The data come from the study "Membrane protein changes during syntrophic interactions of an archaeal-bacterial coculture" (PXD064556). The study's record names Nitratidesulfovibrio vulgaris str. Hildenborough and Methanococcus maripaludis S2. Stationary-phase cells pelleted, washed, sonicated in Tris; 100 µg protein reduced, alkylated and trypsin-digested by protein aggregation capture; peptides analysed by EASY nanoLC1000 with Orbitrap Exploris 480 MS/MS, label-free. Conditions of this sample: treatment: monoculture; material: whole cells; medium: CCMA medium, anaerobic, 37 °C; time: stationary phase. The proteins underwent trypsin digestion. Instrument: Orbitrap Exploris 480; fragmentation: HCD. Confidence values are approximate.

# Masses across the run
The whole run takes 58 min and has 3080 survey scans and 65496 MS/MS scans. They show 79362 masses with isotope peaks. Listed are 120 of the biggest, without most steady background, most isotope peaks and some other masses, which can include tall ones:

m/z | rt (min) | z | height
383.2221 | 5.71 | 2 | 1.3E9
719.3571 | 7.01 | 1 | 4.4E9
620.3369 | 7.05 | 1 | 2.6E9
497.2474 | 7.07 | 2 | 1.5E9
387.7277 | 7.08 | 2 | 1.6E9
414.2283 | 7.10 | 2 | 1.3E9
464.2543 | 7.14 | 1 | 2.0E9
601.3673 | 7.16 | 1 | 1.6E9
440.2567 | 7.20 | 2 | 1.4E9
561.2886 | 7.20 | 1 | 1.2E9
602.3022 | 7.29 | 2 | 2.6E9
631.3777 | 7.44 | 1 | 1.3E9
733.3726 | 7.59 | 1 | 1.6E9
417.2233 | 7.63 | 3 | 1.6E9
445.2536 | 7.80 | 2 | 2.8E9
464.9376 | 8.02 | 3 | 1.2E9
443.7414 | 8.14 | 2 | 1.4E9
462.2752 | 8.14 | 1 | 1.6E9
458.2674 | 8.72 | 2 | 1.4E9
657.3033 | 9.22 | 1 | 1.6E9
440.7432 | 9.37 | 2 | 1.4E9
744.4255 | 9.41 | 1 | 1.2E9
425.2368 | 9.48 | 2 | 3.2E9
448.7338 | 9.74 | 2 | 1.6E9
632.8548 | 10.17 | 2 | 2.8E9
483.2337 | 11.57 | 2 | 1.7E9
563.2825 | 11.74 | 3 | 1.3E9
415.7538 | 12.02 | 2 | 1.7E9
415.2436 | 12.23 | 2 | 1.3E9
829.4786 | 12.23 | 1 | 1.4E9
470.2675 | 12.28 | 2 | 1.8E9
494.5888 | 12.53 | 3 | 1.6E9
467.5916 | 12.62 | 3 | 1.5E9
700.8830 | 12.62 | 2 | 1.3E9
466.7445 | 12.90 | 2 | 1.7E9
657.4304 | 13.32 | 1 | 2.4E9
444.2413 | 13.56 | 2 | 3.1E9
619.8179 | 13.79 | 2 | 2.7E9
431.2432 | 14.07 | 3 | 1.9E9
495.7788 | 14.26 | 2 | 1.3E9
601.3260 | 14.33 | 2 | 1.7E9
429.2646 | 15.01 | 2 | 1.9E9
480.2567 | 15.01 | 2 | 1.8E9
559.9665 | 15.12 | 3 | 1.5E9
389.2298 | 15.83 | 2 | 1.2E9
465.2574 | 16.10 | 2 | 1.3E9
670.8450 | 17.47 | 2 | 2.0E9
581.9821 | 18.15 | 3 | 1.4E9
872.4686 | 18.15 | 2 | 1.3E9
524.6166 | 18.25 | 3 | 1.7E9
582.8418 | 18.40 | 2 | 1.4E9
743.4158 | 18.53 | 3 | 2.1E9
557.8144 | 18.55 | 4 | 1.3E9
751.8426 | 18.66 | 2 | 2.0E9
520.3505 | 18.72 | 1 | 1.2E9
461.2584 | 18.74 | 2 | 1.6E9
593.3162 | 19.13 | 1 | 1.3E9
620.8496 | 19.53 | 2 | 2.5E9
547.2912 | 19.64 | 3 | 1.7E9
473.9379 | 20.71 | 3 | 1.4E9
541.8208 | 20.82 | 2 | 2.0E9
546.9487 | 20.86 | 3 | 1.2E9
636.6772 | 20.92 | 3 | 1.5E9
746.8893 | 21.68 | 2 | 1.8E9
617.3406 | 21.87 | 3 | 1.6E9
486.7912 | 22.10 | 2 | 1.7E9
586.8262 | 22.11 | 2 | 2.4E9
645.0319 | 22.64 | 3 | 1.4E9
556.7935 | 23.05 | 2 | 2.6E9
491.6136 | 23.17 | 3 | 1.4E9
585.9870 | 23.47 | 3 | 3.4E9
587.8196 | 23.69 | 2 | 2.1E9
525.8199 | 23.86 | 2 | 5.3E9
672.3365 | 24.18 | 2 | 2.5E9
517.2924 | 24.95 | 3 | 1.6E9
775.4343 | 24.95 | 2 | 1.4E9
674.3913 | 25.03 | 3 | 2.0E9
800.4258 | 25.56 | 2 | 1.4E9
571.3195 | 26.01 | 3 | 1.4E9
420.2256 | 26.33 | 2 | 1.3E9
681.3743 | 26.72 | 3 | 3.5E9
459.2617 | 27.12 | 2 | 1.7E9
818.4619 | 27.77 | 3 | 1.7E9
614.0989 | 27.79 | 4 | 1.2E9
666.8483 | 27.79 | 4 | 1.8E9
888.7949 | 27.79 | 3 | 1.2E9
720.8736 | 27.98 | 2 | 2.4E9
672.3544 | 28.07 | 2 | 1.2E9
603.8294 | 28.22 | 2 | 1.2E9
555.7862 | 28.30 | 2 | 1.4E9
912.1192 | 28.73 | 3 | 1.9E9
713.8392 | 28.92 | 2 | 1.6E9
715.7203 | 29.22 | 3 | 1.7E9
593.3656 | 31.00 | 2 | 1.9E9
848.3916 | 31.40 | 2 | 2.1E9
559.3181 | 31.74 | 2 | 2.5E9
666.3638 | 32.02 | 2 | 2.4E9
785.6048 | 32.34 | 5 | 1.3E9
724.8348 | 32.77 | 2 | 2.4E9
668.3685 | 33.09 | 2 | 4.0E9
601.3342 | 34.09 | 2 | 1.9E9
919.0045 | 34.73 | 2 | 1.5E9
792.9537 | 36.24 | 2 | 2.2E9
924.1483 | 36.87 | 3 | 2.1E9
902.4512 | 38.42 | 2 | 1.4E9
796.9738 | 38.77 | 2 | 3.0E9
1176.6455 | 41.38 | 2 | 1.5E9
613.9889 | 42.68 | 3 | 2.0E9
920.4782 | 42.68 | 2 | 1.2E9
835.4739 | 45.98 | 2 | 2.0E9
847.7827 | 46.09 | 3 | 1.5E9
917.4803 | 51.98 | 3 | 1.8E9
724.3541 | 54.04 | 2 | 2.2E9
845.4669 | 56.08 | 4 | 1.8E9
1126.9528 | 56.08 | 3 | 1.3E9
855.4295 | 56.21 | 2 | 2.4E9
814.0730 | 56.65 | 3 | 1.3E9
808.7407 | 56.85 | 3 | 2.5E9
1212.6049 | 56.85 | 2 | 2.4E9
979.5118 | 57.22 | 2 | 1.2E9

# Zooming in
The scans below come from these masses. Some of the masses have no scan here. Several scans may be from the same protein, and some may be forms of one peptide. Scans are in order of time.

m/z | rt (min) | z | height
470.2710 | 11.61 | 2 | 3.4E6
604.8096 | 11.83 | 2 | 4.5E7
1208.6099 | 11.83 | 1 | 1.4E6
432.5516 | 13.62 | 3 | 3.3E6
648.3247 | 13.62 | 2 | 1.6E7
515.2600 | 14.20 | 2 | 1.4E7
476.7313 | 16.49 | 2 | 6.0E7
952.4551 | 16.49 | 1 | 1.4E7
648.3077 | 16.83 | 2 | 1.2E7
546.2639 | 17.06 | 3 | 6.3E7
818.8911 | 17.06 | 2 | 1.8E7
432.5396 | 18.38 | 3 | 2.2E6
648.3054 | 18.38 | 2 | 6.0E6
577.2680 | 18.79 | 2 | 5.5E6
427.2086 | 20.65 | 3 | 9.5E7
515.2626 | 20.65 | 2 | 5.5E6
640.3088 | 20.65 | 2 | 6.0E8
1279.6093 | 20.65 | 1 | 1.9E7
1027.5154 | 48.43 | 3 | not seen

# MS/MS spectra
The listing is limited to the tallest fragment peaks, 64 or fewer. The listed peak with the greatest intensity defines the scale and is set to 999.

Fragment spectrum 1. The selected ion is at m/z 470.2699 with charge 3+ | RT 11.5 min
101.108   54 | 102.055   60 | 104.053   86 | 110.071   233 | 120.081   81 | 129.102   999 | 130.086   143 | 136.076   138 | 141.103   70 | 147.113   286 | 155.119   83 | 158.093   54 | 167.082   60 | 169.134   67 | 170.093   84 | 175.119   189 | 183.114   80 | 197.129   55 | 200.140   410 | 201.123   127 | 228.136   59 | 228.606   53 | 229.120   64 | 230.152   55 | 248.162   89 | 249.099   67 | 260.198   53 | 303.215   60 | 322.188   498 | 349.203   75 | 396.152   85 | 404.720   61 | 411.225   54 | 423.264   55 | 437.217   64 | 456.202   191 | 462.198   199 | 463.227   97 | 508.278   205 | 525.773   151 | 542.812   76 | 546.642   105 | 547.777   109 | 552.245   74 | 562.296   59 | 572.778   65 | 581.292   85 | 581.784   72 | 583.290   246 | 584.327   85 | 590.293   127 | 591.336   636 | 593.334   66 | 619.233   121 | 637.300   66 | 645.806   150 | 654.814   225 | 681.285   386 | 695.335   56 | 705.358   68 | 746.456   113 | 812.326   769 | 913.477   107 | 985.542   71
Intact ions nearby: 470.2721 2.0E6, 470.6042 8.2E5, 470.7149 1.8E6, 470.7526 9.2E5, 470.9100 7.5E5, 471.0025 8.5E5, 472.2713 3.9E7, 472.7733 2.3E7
Annotated peaks: -
Sequences that fit: no reliable match

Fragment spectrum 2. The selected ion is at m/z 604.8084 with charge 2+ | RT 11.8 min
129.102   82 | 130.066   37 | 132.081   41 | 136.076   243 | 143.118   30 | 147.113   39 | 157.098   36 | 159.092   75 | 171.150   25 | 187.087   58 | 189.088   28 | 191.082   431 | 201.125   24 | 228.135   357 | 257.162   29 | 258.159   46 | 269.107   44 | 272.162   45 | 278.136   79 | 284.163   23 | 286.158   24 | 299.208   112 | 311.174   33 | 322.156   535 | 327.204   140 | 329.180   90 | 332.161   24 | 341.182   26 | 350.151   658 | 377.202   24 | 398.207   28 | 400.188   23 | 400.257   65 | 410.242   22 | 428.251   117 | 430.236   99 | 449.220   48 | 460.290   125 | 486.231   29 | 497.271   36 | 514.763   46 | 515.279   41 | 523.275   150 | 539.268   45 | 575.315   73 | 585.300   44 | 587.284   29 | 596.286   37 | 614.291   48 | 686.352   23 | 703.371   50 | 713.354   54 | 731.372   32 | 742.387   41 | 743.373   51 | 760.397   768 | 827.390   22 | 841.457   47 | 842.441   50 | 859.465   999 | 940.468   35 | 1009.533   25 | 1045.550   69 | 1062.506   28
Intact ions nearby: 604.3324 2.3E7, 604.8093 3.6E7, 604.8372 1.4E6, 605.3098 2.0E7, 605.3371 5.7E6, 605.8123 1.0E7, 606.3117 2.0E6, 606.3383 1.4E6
Annotated peaks: [(147.113, "y(1) +K"), (460.290, "y(4) +GKQ"), (575.315, "y(5) +D"), (703.371, "y(6) +Q"), (760.397, "y(7) +G"), (859.465, "y(8) +V"), (430.236, "y(8)^2"), (1045.550, "y(9) +W"), (523.275, "y(9)^2"), (350.151, "b(2) +YW"), (449.220, "b(3) +V"), (1062.506, "b(9)"), (129.102, "y(1)-H2O"), (257.162, "y(2)-H2O"), (686.352, "y(6)-NH3"), (742.387, "y(7)-H2O"), (743.373, "y(7)-NH3"), (841.457, "y(8)-H2O"), (842.441, "y(8)-NH3"), (514.763, "y(9)-NH3^2"), (322.156, "a(2)"), (157.098, "internal VG"), (258.159, "internal WV-CO"), (286.158, "internal WV"), (136.076, "Imm-Y"), (159.092, "Imm-W")]
Sequences that fit:
- YWVGQDGKQK (0.99)
Source protein: Large ribosomal subunit protein eL15 (rpl15e, P61370)

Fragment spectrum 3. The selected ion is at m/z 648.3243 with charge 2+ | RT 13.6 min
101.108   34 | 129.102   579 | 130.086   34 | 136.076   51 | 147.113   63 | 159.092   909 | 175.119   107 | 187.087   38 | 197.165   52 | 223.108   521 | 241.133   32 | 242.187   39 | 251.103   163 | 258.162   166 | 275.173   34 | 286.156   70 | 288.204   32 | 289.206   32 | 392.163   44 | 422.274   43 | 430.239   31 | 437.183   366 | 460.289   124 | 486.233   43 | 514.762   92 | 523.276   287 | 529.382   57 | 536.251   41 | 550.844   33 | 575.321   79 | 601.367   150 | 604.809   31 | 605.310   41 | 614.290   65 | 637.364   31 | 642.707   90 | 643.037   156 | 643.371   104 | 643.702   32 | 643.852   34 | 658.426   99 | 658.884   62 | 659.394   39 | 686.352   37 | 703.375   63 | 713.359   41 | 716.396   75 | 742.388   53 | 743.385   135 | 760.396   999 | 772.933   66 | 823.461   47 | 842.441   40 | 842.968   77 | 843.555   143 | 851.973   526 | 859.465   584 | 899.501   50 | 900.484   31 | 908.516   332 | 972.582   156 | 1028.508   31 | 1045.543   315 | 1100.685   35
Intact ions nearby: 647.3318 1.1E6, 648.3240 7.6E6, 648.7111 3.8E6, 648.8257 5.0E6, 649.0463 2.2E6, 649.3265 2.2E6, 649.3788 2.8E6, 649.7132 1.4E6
Against scan 2, the neutral mass is about 87.03 Da heavier. The peaks in common include that scan's y(4), y(5), y(6), y(7), y(8), y(8)^2, y(9) and y(9)^2. Moved by the same mass: scan 2's b(2) to 437.183 (b(3) here), b(3) to 536.251 (b(4) here).
Annotated peaks: [(147.113, "y(1) +K"), (275.173, "y(2) +Q"), (460.289, "y(4) +GK"), (575.321, "y(5) +D"), (703.375, "y(6) +Q"), (760.396, "y(7) +G"), (859.465, "y(8) +V"), (430.239, "y(8)^2"), (1045.543, "y(9) +W"), (523.276, "y(9)^2"), (604.809, "y(10)^2 +Y"), (251.103, "b(2) +SY"), (437.183, "b(3) +W"), (536.251, "b(4) +V"), (129.102, "y(1)-H2O"), (130.086, "y(1)-NH3"), (686.352, "y(6)-NH3"), (742.388, "y(7)-H2O"), (842.441, "y(8)-NH3"), (514.762, "y(9)-NH3^2"), (223.108, "a(2)"), (258.162, "internal WV-CO"), (286.156, "internal WV"), (101.108, "Imm-K"), (136.076, "Imm-Y"), (159.092, "Imm-W"), (605.310, "y(10)^2 isotope")]
Sequences that fit:
- SYWVGQDGKQK (0.99)
Source protein: Large ribosomal subunit protein eL15 (rpl15e, P61370)

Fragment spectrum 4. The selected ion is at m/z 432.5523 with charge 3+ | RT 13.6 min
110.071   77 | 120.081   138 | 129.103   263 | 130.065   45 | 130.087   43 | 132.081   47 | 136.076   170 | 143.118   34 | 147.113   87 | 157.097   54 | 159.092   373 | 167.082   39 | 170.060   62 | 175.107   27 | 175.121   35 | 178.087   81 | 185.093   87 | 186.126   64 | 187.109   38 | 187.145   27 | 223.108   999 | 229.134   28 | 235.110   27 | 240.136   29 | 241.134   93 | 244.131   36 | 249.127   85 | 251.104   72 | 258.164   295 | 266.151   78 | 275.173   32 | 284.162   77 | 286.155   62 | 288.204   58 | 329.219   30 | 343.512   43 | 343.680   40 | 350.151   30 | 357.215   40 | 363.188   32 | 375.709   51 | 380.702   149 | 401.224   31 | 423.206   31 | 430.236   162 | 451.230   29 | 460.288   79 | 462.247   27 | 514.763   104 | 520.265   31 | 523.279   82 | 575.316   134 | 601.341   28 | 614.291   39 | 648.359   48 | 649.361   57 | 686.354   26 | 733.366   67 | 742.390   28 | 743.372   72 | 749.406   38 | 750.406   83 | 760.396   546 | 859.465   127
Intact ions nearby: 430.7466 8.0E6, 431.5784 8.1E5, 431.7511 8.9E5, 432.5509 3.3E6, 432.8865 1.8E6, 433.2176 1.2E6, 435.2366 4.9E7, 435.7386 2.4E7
Same neutral mass as scan 3, at another charge and at about the same time. The peaks in common include that scan's y(1), y(2), y(4), y(5), y(7), y(8), y(8)^2 and y(9)^2.
Annotated peaks: [(147.113, "y(1) +K"), (275.173, "y(2) +Q"), (460.288, "y(4) +GK"), (575.316, "y(5) +D"), (760.396, "y(7) +GQ"), (380.702, "y(7)^2"), (859.465, "y(8) +V"), (430.236, "y(8)^2"), (523.279, "y(9)^2 +W"), (251.104, "b(2) +SY"), (129.103, "y(1)-H2O"), (130.087, "y(1)-NH3"), (686.354, "y(6)-NH3"), (343.680, "y(6)-NH3^2"), (742.390, "y(7)-H2O"), (743.372, "y(7)-NH3"), (514.763, "y(9)-NH3^2"), (223.108, "a(2)"), (157.097, "internal VG"), (186.126, "internal GK"), (286.155, "internal WV"), (350.151, "internal YW"), (136.076, "Imm-Y"), (159.092, "Imm-W")]
Sequences that fit:
- SYWVGQDGKQK (0.99)
Source protein: Large ribosomal subunit protein eL15 (rpl15e, P61370)

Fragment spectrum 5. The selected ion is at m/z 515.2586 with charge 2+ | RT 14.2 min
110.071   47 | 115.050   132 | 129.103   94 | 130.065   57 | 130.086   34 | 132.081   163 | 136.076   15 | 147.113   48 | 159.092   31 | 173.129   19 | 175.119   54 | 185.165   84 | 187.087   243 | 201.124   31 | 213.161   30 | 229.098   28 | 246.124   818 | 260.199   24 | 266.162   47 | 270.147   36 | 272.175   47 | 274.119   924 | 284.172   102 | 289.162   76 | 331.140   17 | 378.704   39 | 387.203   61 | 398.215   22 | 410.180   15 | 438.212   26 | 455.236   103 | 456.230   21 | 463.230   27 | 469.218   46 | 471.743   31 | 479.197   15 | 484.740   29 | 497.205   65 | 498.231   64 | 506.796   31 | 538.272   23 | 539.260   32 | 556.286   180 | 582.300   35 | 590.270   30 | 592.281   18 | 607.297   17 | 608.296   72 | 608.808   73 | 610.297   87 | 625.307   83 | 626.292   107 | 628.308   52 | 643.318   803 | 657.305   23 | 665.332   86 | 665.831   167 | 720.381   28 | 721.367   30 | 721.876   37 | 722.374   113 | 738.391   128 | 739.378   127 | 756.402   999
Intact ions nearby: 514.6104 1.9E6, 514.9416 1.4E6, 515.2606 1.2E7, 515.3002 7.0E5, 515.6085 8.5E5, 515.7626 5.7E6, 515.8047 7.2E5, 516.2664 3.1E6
Annotated peaks: [(147.113, "y(1) +K"), (284.172, "y(2) +H"), (398.215, "y(3) +N"), (455.236, "y(4) +G"), (556.286, "y(5) +T"), (643.318, "y(6) +S"), (756.402, "y(7) +L"), (378.704, "y(7)^2"), (471.743, "y(8)^2 +W"), (274.119, "b(2) +SW"), (387.203, "b(3) +L"), (129.103, "y(1)-H2O"), (130.086, "y(1)-NH3"), (266.162, "y(2)-H2O"), (438.212, "y(4)-NH3"), (538.272, "y(5)-H2O"), (539.260, "y(5)-NH3"), (625.307, "y(6)-H2O"), (626.292, "y(6)-NH3"), (738.391, "y(7)-H2O"), (739.378, "y(7)-NH3"), (463.230, "y(8)-NH3^2"), (246.124, "a(2)"), (173.129, "internal LS-CO"), (201.124, "internal LS"), (410.180, "internal TGNH"), (110.071, "Imm-H"), (159.092, "Imm-W")]
Sequences that fit:
- SWLSTGNHK (0.99)
Source protein: Large ribosomal subunit protein eL15 (rpl15e, P61370)

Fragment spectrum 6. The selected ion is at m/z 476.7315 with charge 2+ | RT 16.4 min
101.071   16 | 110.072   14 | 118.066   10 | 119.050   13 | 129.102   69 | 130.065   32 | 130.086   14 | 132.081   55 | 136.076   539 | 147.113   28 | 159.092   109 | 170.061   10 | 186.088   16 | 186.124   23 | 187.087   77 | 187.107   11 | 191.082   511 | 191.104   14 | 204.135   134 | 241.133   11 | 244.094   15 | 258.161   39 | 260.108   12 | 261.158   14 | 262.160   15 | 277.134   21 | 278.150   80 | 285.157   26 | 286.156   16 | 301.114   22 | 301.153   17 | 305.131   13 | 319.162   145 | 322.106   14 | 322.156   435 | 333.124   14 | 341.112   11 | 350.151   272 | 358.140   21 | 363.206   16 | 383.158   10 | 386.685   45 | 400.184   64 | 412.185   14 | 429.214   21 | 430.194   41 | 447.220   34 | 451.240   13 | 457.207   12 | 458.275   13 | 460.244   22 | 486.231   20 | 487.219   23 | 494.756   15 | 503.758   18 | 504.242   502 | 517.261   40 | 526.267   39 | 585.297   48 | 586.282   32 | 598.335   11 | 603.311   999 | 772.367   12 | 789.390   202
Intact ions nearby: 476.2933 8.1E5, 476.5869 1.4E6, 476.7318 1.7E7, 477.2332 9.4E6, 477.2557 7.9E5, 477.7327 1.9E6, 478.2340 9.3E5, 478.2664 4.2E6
Against scan 2, this peptide measures about 256.15 Da lighter. Recurring here: that scan's b(2) and y(1). Moved by the same mass: scan 2's y(4) to 204.135 (y(2) here), y(5) to 319.162 (y(3) here), y(6) to 447.220 (y(4) here), y(7) to 504.242 (y(5) here), y(8) to 603.311 (y(6) here).
Annotated peaks: [(147.113, "y(1) +K"), (204.135, "y(2) +G"), (319.162, "y(3) +D"), (447.220, "y(4) +Q"), (504.242, "y(5) +G"), (603.311, "y(6) +V"), (789.390, "y(7) +W"), (350.151, "b(2) +YW"), (129.102, "y(1)-H2O"), (130.086, "y(1)-NH3"), (186.124, "y(2)-H2O"), (187.107, "y(2)-NH3"), (301.153, "y(3)-H2O"), (429.214, "y(4)-H2O"), (430.194, "y(4)-NH3"), (486.231, "y(5)-H2O"), (487.219, "y(5)-NH3"), (585.297, "y(6)-H2O"), (586.282, "y(6)-NH3"), (772.367, "y(7)-NH3"), (386.685, "y(7)-NH3^2"), (322.156, "a(2)"), (186.088, "internal GQ"), (244.094, "internal QD"), (258.161, "internal WV-CO"), (285.157, "internal VGQ"), (286.156, "internal WV"), (301.114, "internal GQD"), (400.184, "internal VGQD"), (101.071, "Imm-Q"), (136.076, "Imm-Y"), (159.092, "Imm-W")]
Sequences that fit:
- YWVGQDGK (0.99)
Source protein: Large ribosomal subunit protein eL15 (rpl15e, P61370)

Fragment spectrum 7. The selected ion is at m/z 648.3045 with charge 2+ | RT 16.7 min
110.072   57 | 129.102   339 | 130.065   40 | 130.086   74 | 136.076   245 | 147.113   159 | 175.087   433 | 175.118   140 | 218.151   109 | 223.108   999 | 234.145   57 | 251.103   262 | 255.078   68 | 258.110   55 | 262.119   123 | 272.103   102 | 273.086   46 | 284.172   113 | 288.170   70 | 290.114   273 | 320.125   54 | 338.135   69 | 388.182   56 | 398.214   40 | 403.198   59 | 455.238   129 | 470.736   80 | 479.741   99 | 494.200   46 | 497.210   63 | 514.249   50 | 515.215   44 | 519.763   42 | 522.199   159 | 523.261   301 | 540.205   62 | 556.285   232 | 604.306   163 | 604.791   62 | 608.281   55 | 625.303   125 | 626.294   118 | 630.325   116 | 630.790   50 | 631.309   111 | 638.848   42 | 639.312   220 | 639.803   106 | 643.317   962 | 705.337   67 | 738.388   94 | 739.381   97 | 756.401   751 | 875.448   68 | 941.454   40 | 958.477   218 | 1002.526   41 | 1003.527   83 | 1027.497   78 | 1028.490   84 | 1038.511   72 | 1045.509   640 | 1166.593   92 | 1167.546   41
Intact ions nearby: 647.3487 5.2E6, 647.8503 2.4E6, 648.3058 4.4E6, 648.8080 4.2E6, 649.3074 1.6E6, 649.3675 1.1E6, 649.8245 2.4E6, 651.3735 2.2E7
Relative to scan 5, this peptide measures about 266.09 Da heavier. Recurring here: scan 5's y(1), y(2), y(3), y(4), y(5), y(6) and y(7). Moved by the same mass, divided by the ion's charge: scan 5's b(2) to 540.205 (b(4) here), y(8)^2 to 604.791 (y(10)^2 here).
Annotated peaks: [(147.113, "y(1) +K"), (284.172, "y(2) +H"), (398.214, "y(3) +N"), (455.238, "y(4) +G"), (556.285, "y(5) +T"), (643.317, "y(6) +S"), (756.401, "y(7) +L"), (958.477, "y(8) +W(+15.99)"), (479.741, "y(8)^2"), (1045.509, "y(9) +S"), (523.261, "y(9)^2"), (604.791, "y(10)^2 +Y"), (251.103, "b(2) +SY"), (338.135, "b(3) +S"), (540.205, "b(4) +W(+15.99)"), (129.102, "y(1)-H2O"), (130.086, "y(1)-NH3"), (625.303, "y(6)-H2O"), (626.294, "y(6)-NH3"), (738.388, "y(7)-H2O"), (739.381, "y(7)-NH3"), (941.454, "y(8)-NH3"), (470.736, "y(8)-H2O^2"), (1027.497, "y(9)-H2O"), (1028.490, "y(9)-NH3"), (514.249, "y(9)-H2O^2"), (320.125, "b(3)-H2O"), (522.199, "b(4)-H2O"), (223.108, "a(2)"), (262.119, "internal SW(+15.99)-CO"), (272.103, "internal SW(+15.99)-H2O"), (290.114, "internal SW(+15.99)"), (403.198, "internal SW(+15.99)L"), (110.072, "Imm-H"), (136.076, "Imm-Y")]
Sequences that fit:
- SYSW(+15.99)LSTGNHK (0.90)
Source protein: Large ribosomal subunit protein eL15 (rpl15e, P61370)

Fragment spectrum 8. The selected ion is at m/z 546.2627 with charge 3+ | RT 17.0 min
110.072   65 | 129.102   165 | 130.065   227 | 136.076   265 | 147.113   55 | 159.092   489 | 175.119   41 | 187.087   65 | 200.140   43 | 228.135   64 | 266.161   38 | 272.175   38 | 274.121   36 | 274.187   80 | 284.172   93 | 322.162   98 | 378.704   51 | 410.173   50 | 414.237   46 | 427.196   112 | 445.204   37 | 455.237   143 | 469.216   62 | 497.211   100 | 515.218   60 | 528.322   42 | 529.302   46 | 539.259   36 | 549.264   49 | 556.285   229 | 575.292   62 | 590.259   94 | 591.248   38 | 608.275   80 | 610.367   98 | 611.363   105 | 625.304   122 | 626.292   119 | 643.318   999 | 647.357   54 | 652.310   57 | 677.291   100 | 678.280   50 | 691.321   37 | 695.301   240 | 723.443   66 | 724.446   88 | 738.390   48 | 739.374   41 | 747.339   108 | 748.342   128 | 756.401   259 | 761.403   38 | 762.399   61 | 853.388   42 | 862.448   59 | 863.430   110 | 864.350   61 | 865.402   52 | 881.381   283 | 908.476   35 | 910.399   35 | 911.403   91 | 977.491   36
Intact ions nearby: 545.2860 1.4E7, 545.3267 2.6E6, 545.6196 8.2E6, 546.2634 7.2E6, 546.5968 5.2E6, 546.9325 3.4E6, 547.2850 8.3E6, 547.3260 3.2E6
Relative to scan 5, this peptide measures about 607.26 Da heavier. Recurring here: scan 5's y(1), y(2), y(4), y(5), y(6), y(7) and y(7)^2. Moved by the same mass: scan 5's b(2) to 881.381 (b(7) here).
Annotated peaks: [(147.113, "y(1) +K"), (284.172, "y(2) +H"), (455.237, "y(4) +GN"), (556.285, "y(5) +T"), (643.318, "y(6) +S"), (322.162, "y(6)^2"), (756.401, "y(7) +L"), (378.704, "y(7)^2"), (445.204, "b(4)"), (608.275, "b(5) +Y"), (695.301, "b(6) +S"), (881.381, "b(7) +W"), (129.102, "y(1)-H2O"), (266.161, "y(2)-H2O"), (539.259, "y(5)-NH3"), (625.304, "y(6)-H2O"), (626.292, "y(6)-NH3"), (738.390, "y(7)-H2O"), (739.374, "y(7)-NH3"), (427.196, "b(4)-H2O"), (590.259, "b(5)-H2O"), (591.248, "b(5)-NH3"), (677.291, "b(6)-H2O"), (678.280, "b(6)-NH3"), (864.350, "b(7)-NH3"), (853.388, "a(7)"), (274.121, "internal SW"), (110.072, "Imm-H"), (136.076, "Imm-Y"), (159.092, "Imm-W")]
Sequences that fit:
- NDKSYSWLSTGNHK (0.99)
Source protein: Large ribosomal subunit protein eL15 (rpl15e, P61370)

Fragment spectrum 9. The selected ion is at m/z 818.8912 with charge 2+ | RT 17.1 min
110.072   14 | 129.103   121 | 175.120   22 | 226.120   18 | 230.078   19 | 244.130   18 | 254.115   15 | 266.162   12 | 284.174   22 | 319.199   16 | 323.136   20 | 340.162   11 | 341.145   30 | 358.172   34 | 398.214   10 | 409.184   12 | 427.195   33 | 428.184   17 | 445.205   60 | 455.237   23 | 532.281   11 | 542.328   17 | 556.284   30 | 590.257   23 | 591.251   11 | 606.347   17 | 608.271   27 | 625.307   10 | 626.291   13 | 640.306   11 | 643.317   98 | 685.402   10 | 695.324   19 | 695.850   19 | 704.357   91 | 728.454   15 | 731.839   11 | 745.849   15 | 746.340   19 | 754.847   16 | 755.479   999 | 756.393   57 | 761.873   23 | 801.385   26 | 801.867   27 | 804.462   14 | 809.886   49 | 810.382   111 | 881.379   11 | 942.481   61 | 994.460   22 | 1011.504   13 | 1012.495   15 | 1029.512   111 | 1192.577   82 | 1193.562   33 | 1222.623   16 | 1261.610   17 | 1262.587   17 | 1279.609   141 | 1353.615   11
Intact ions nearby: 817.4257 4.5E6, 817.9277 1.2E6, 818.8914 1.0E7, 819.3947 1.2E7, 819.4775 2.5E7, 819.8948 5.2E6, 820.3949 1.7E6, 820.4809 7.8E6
Same neutral mass as scan 8, at another charge and at about the same time. Recurring here: that scan's b(4), b(5), b(7), y(2), y(4), y(5), y(6) and y(7).
Annotated peaks: [(284.174, "y(2) +HK"), (398.214, "y(3) +N"), (455.237, "y(4) +G"), (556.284, "y(5) +T"), (643.317, "y(6) +S"), (756.393, "y(7) +L"), (942.481, "y(8) +W"), (1029.512, "y(9) +S"), (1192.577, "y(10) +Y"), (1279.609, "y(11) +S"), (640.306, "y(11)^2"), (704.357, "y(12)^2 +K"), (761.873, "y(13)^2 +D"), (230.078, "b(2) +ND"), (358.172, "b(3) +K"), (445.205, "b(4) +S"), (608.271, "b(5) +Y"), (881.379, "b(7) +SW"), (994.460, "b(8) +L"), (1353.615, "b(12)"), (745.849, "b(13)^2 +H"), (129.103, "y(1)-H2O"), (266.162, "y(2)-H2O"), (625.307, "y(6)-H2O"), (626.291, "y(6)-NH3"), (1011.504, "y(9)-H2O"), (1012.495, "y(9)-NH3"), (1261.610, "y(11)-H2O"), (1262.587, "y(11)-NH3"), (695.850, "y(12)-NH3^2"), (340.162, "b(3)-H2O"), (341.145, "b(3)-NH3"), (427.195, "b(4)-H2O"), (428.184, "b(4)-NH3"), (590.257, "b(5)-H2O"), (809.886, "precursor-H2O^2"), (810.382, "precursor-NH3^2"), (244.130, "internal DK"), (110.072, "Imm-H")]
Sequences that fit:
- NDKSYSWLSTGNHK (0.99)
Source protein: Large ribosomal subunit protein eL15 (rpl15e, P61370)

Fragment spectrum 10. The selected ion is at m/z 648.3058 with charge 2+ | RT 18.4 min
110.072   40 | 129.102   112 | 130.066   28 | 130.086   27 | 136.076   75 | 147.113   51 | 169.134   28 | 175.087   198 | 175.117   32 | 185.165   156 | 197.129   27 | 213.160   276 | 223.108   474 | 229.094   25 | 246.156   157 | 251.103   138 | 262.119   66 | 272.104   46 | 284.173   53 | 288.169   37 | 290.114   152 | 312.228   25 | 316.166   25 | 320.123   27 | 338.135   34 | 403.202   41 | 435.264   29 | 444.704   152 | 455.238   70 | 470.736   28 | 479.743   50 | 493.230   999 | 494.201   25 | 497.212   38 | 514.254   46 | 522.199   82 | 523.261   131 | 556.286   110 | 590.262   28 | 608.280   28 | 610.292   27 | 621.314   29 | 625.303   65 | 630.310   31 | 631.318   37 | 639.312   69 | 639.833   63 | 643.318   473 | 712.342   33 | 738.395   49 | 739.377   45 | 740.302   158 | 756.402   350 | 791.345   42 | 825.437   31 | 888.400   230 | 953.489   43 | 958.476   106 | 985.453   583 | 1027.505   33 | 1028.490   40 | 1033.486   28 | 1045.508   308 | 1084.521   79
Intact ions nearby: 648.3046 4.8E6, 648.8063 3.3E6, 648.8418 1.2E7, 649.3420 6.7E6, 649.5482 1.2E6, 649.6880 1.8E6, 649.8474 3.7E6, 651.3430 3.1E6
The same precursor as scan 7, but 2 min later. Shared peaks include scan 7's y(4), y(5), y(6), y(7), y(8), y(8)^2, y(9) and y(9)^2.
Annotated peaks: [(147.113, "y(1) +K"), (284.173, "y(2) +H"), (455.238, "y(4) +GN"), (556.286, "y(5) +T"), (643.318, "y(6) +S"), (756.402, "y(7) +L"), (958.476, "y(8) +W(+15.99)"), (479.743, "y(8)^2"), (1045.508, "y(9) +S"), (523.261, "y(9)^2"), (251.103, "b(2) +SY"), (338.135, "b(3) +S"), (129.102, "y(1)-H2O"), (130.086, "y(1)-NH3"), (625.303, "y(6)-H2O"), (738.395, "y(7)-H2O"), (739.377, "y(7)-NH3"), (470.736, "y(8)-H2O^2"), (1027.505, "y(9)-H2O"), (1028.490, "y(9)-NH3"), (514.254, "y(9)-H2O^2"), (320.123, "b(3)-H2O"), (522.199, "b(4)-H2O"), (223.108, "a(2)"), (262.119, "internal SW(+15.99)-CO"), (272.104, "internal SW(+15.99)-H2O"), (288.169, "internal W(+15.99)L-CO"), (290.114, "internal SW(+15.99)"), (316.166, "internal W(+15.99)L"), (110.072, "Imm-H"), (136.076, "Imm-Y")]
Sequences that fit:
- SYSW(+15.99)LSTGNHK (0.90)
Source protein: Large ribosomal subunit protein eL15 (rpl15e, P61370)

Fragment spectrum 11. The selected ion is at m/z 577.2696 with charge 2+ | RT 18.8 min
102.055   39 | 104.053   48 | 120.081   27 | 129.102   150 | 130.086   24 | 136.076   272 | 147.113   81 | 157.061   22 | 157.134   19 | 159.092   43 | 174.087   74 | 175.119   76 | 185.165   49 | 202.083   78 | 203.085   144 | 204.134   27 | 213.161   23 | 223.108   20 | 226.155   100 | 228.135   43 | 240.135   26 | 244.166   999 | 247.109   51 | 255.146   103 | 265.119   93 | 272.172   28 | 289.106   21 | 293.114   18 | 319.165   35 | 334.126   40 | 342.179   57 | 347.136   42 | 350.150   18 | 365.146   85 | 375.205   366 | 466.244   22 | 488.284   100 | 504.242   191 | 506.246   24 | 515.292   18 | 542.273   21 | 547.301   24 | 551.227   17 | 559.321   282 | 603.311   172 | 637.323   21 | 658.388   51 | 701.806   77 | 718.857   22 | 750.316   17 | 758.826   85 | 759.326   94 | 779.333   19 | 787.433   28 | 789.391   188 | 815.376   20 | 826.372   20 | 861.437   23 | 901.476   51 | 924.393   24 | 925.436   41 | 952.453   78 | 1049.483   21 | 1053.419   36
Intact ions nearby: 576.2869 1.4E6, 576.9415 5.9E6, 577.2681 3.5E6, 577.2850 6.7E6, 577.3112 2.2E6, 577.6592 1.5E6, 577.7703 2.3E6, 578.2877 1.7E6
Against scan 6, this peptide measures about 201.08 Da heavier. Recurring here: that scan's y(1), y(2), y(3), y(5), y(6) and y(7). Shifted by that mass: that scan's b(2) to 551.227 (b(4) here).
Annotated peaks: [(147.113, "y(1) +K"), (204.134, "y(2) +G"), (319.165, "y(3) +D"), (504.242, "y(5) +GQ"), (603.311, "y(6) +V"), (789.391, "y(7) +W"), (952.453, "y(8) +Y"), (202.083, "b(2) +NS"), (365.146, "b(3) +Y"), (551.227, "b(4) +W"), (129.102, "y(1)-H2O"), (130.086, "y(1)-NH3"), (347.136, "b(3)-H2O"), (174.087, "a(2)"), (136.076, "Imm-Y"), (159.092, "Imm-W")]
Sequences that fit:
- NSYWVGQDGK (0.99)
Source protein: Large ribosomal subunit protein eL15 (rpl15e, P61370)

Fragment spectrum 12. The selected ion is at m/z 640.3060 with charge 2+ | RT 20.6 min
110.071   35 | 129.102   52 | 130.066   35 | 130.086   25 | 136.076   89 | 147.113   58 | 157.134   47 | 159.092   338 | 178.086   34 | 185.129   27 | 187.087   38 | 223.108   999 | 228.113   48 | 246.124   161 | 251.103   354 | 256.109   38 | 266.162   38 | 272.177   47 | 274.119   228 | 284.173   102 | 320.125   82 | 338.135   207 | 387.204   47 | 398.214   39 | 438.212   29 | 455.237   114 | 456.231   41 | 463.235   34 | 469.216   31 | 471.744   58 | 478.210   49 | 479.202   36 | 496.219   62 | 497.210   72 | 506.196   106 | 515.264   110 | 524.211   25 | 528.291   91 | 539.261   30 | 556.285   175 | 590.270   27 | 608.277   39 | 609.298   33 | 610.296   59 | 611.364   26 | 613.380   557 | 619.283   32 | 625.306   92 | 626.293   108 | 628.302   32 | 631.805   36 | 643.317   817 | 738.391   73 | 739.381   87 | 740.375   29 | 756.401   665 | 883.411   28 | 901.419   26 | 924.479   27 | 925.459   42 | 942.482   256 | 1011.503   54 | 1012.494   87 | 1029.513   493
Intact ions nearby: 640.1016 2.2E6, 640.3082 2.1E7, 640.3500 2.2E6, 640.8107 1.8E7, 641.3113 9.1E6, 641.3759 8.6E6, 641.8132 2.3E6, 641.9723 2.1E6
Relative to scan 7, this peptide measures about 16.00 Da lighter. Shared peaks include that scan's b(3), y(1), y(2), y(3), y(4), y(5), y(6) and y(7). Shifted by that mass, divided by the ion's charge: scan 7's b(4) to 524.211, y(8) to 942.482, y(8)^2 to 471.744, y(9) to 1029.513, y(9)^2 to 515.264.
Annotated peaks: [(147.113, "y(1) +K"), (284.173, "y(2) +H"), (398.214, "y(3) +N"), (455.237, "y(4) +G"), (556.285, "y(5) +T"), (643.317, "y(6) +S"), (756.401, "y(7) +L"), (942.482, "y(8) +W"), (471.744, "y(8)^2"), (1029.513, "y(9) +S"), (515.264, "y(9)^2"), (251.103, "b(2) +SY"), (338.135, "b(3) +S"), (524.211, "b(4) +W"), (129.102, "y(1)-H2O"), (130.086, "y(1)-NH3"), (266.162, "y(2)-H2O"), (438.212, "y(4)-NH3"), (539.261, "y(5)-NH3"), (625.306, "y(6)-H2O"), (626.293, "y(6)-NH3"), (738.391, "y(7)-H2O"), (739.381, "y(7)-NH3"), (924.479, "y(8)-H2O"), (925.459, "y(8)-NH3"), (463.235, "y(8)-NH3^2"), (1011.503, "y(9)-H2O"), (1012.494, "y(9)-NH3"), (320.125, "b(3)-H2O"), (619.283, "b(5)-H2O"), (223.108, "a(2)"), (496.219, "a(4)"), (246.124, "internal SW-CO"), (256.109, "internal SW-H2O"), (274.119, "internal SW"), (387.204, "internal SWL"), (110.071, "Imm-H"), (136.076, "Imm-Y"), (159.092, "Imm-W")]
Sequences that fit:
- SYSWLSTGNHK (0.99)
Source protein: Large ribosomal subunit protein eL15 (rpl15e, P61370)

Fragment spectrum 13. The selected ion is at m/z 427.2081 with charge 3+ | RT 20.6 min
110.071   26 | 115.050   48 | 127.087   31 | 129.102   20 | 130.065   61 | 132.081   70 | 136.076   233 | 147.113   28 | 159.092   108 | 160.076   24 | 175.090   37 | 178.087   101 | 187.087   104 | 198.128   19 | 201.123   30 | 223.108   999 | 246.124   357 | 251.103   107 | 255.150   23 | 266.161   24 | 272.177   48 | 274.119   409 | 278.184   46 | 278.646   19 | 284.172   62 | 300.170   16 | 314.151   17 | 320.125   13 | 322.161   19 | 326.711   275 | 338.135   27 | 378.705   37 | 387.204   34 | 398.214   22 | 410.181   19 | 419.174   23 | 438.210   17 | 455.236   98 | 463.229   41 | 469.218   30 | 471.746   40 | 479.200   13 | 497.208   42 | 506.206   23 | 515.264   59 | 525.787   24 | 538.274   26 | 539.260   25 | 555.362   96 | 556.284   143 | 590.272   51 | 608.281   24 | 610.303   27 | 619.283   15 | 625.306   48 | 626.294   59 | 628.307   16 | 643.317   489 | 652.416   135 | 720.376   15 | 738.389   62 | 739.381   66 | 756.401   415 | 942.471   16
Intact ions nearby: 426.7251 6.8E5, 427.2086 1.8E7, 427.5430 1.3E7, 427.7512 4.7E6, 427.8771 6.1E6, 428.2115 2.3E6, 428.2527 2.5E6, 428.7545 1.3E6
The same neutral mass as scan 12, in a different charge state and at about the same time. The peaks in common include that scan's y(2), y(3), y(4), y(5), y(6), y(7), y(8)^2 and y(9)^2.
Annotated peaks: [(147.113, "y(1) +K"), (284.172, "y(2) +H"), (398.214, "y(3) +N"), (455.236, "y(4) +G"), (556.284, "y(5) +T"), (278.646, "y(5)^2"), (643.317, "y(6) +S"), (322.161, "y(6)^2"), (756.401, "y(7) +L"), (378.705, "y(7)^2"), (471.746, "y(8)^2 +W"), (515.264, "y(9)^2 +S"), (251.103, "b(2) +SY"), (338.135, "b(3) +S"), (129.102, "y(1)-H2O"), (266.161, "y(2)-H2O"), (438.210, "y(4)-NH3"), (538.274, "y(5)-H2O"), (539.260, "y(5)-NH3"), (625.306, "y(6)-H2O"), (626.294, "y(6)-NH3"), (738.389, "y(7)-H2O"), (739.381, "y(7)-NH3"), (463.229, "y(8)-NH3^2"), (320.125, "b(3)-H2O"), (506.206, "b(4)-H2O"), (619.283, "b(5)-H2O"), (223.108, "a(2)"), (201.123, "internal LS"), (246.124, "internal SW-CO"), (272.177, "internal WL-CO"), (274.119, "internal SW"), (300.170, "internal WL"), (387.204, "internal SWL"), (410.181, "internal TGNH"), (110.071, "Imm-H"), (136.076, "Imm-Y"), (159.092, "Imm-W")]
Sequences that fit:
- SYSWLSTGNHK (0.99)
Source protein: Large ribosomal subunit protein eL15 (rpl15e, P61370)

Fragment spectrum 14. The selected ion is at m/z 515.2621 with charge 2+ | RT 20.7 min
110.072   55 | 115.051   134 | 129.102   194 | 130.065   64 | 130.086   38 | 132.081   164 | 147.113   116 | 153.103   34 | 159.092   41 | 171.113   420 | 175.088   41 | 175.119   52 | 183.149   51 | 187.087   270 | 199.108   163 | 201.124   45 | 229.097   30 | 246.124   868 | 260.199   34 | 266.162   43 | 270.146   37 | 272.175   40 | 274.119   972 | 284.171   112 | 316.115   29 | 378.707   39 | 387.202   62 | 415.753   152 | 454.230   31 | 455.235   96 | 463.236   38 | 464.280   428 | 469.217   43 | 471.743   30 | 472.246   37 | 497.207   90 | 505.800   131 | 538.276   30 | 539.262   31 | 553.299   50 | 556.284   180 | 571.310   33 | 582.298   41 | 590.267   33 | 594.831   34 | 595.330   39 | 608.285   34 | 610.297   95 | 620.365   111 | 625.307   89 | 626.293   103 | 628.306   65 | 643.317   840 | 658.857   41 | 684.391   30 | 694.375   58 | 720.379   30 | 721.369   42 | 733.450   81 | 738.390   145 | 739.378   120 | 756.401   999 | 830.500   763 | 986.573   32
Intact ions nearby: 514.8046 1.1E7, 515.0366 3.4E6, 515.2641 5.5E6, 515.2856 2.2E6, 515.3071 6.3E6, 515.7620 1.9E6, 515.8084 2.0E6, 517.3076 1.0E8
Same precursor as scan 5, but 6 min later. Shared peaks include that scan's y(1), y(2), y(4), y(5), y(6), y(7), y(7)^2 and y(8)^2.
Annotated peaks: [(147.113, "y(1) +K"), (284.171, "y(2) +H"), (455.235, "y(4) +GN"), (556.284, "y(5) +T"), (643.317, "y(6) +S"), (756.401, "y(7) +L"), (378.707, "y(7)^2"), (471.743, "y(8)^2 +W"), (274.119, "b(2) +SW"), (387.202, "b(3) +L"), (129.102, "y(1)-H2O"), (130.086, "y(1)-NH3"), (266.162, "y(2)-H2O"), (538.276, "y(5)-H2O"), (539.262, "y(5)-NH3"), (625.307, "y(6)-H2O"), (626.293, "y(6)-NH3"), (738.390, "y(7)-H2O"), (739.378, "y(7)-NH3"), (246.124, "a(2)"), (201.124, "internal LS"), (110.072, "Imm-H"), (159.092, "Imm-W")]
Sequences that fit:
- SWLSTGNHK (0.99)
Source protein: Large ribosomal subunit protein eL15 (rpl15e, P61370)

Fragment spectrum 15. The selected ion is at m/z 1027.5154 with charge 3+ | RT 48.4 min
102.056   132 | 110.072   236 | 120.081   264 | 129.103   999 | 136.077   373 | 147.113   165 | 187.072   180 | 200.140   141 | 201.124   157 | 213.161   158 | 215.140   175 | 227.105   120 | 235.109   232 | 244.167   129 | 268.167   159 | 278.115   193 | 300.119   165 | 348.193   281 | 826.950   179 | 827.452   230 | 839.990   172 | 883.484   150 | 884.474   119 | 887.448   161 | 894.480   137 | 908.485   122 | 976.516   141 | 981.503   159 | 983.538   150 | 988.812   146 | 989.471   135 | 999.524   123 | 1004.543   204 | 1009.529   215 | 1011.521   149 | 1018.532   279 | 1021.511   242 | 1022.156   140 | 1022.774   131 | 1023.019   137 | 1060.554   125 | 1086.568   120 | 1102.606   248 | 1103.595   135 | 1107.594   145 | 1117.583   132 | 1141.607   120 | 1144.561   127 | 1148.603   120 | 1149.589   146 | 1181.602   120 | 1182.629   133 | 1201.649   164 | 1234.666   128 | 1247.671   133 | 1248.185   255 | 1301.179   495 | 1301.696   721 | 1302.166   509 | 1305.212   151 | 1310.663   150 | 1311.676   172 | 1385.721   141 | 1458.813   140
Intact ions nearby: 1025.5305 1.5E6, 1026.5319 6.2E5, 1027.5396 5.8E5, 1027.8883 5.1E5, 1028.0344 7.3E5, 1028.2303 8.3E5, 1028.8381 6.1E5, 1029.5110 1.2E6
Annotated peaks: -
Sequences that fit: no confident match

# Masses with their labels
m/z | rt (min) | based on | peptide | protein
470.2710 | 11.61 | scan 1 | unknown | -
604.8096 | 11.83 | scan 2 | YWVGQDGKQK | rpl15e
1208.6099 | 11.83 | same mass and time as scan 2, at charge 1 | YWVGQDGKQK | rpl15e
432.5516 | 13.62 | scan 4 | SYWVGQDGKQK | rpl15e
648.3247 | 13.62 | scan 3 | SYWVGQDGKQK | rpl15e
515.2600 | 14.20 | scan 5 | SWLSTGNHK | rpl15e
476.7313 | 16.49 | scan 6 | YWVGQDGK | rpl15e
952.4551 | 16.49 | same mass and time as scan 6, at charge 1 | YWVGQDGK | rpl15e
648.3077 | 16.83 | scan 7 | SYSW(+15.99)LSTGNHK | rpl15e
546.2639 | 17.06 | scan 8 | NDKSYSWLSTGNHK | rpl15e
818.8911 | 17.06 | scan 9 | NDKSYSWLSTGNHK | rpl15e
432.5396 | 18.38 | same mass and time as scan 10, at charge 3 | SYSW(+15.99)LSTGNHK | rpl15e
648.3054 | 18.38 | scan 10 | SYSW(+15.99)LSTGNHK | rpl15e
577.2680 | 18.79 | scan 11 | NSYWVGQDGK | rpl15e
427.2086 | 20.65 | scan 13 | SYSWLSTGNHK | rpl15e
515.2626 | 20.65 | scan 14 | SWLSTGNHK | rpl15e
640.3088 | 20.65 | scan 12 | SYSWLSTGNHK | rpl15e
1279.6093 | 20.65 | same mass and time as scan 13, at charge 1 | SYSWLSTGNHK | rpl15e
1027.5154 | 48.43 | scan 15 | unknown | -

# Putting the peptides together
- Scans 2, 3, 4, 5, 6, 7, 8, 9, 10, 11, 12, 13 and 14: 7 peptides of Large ribosomal subunit protein eL15 (rpl15e, P61370). These scans cover residues 115-126 and 142-155 of its 194 residues.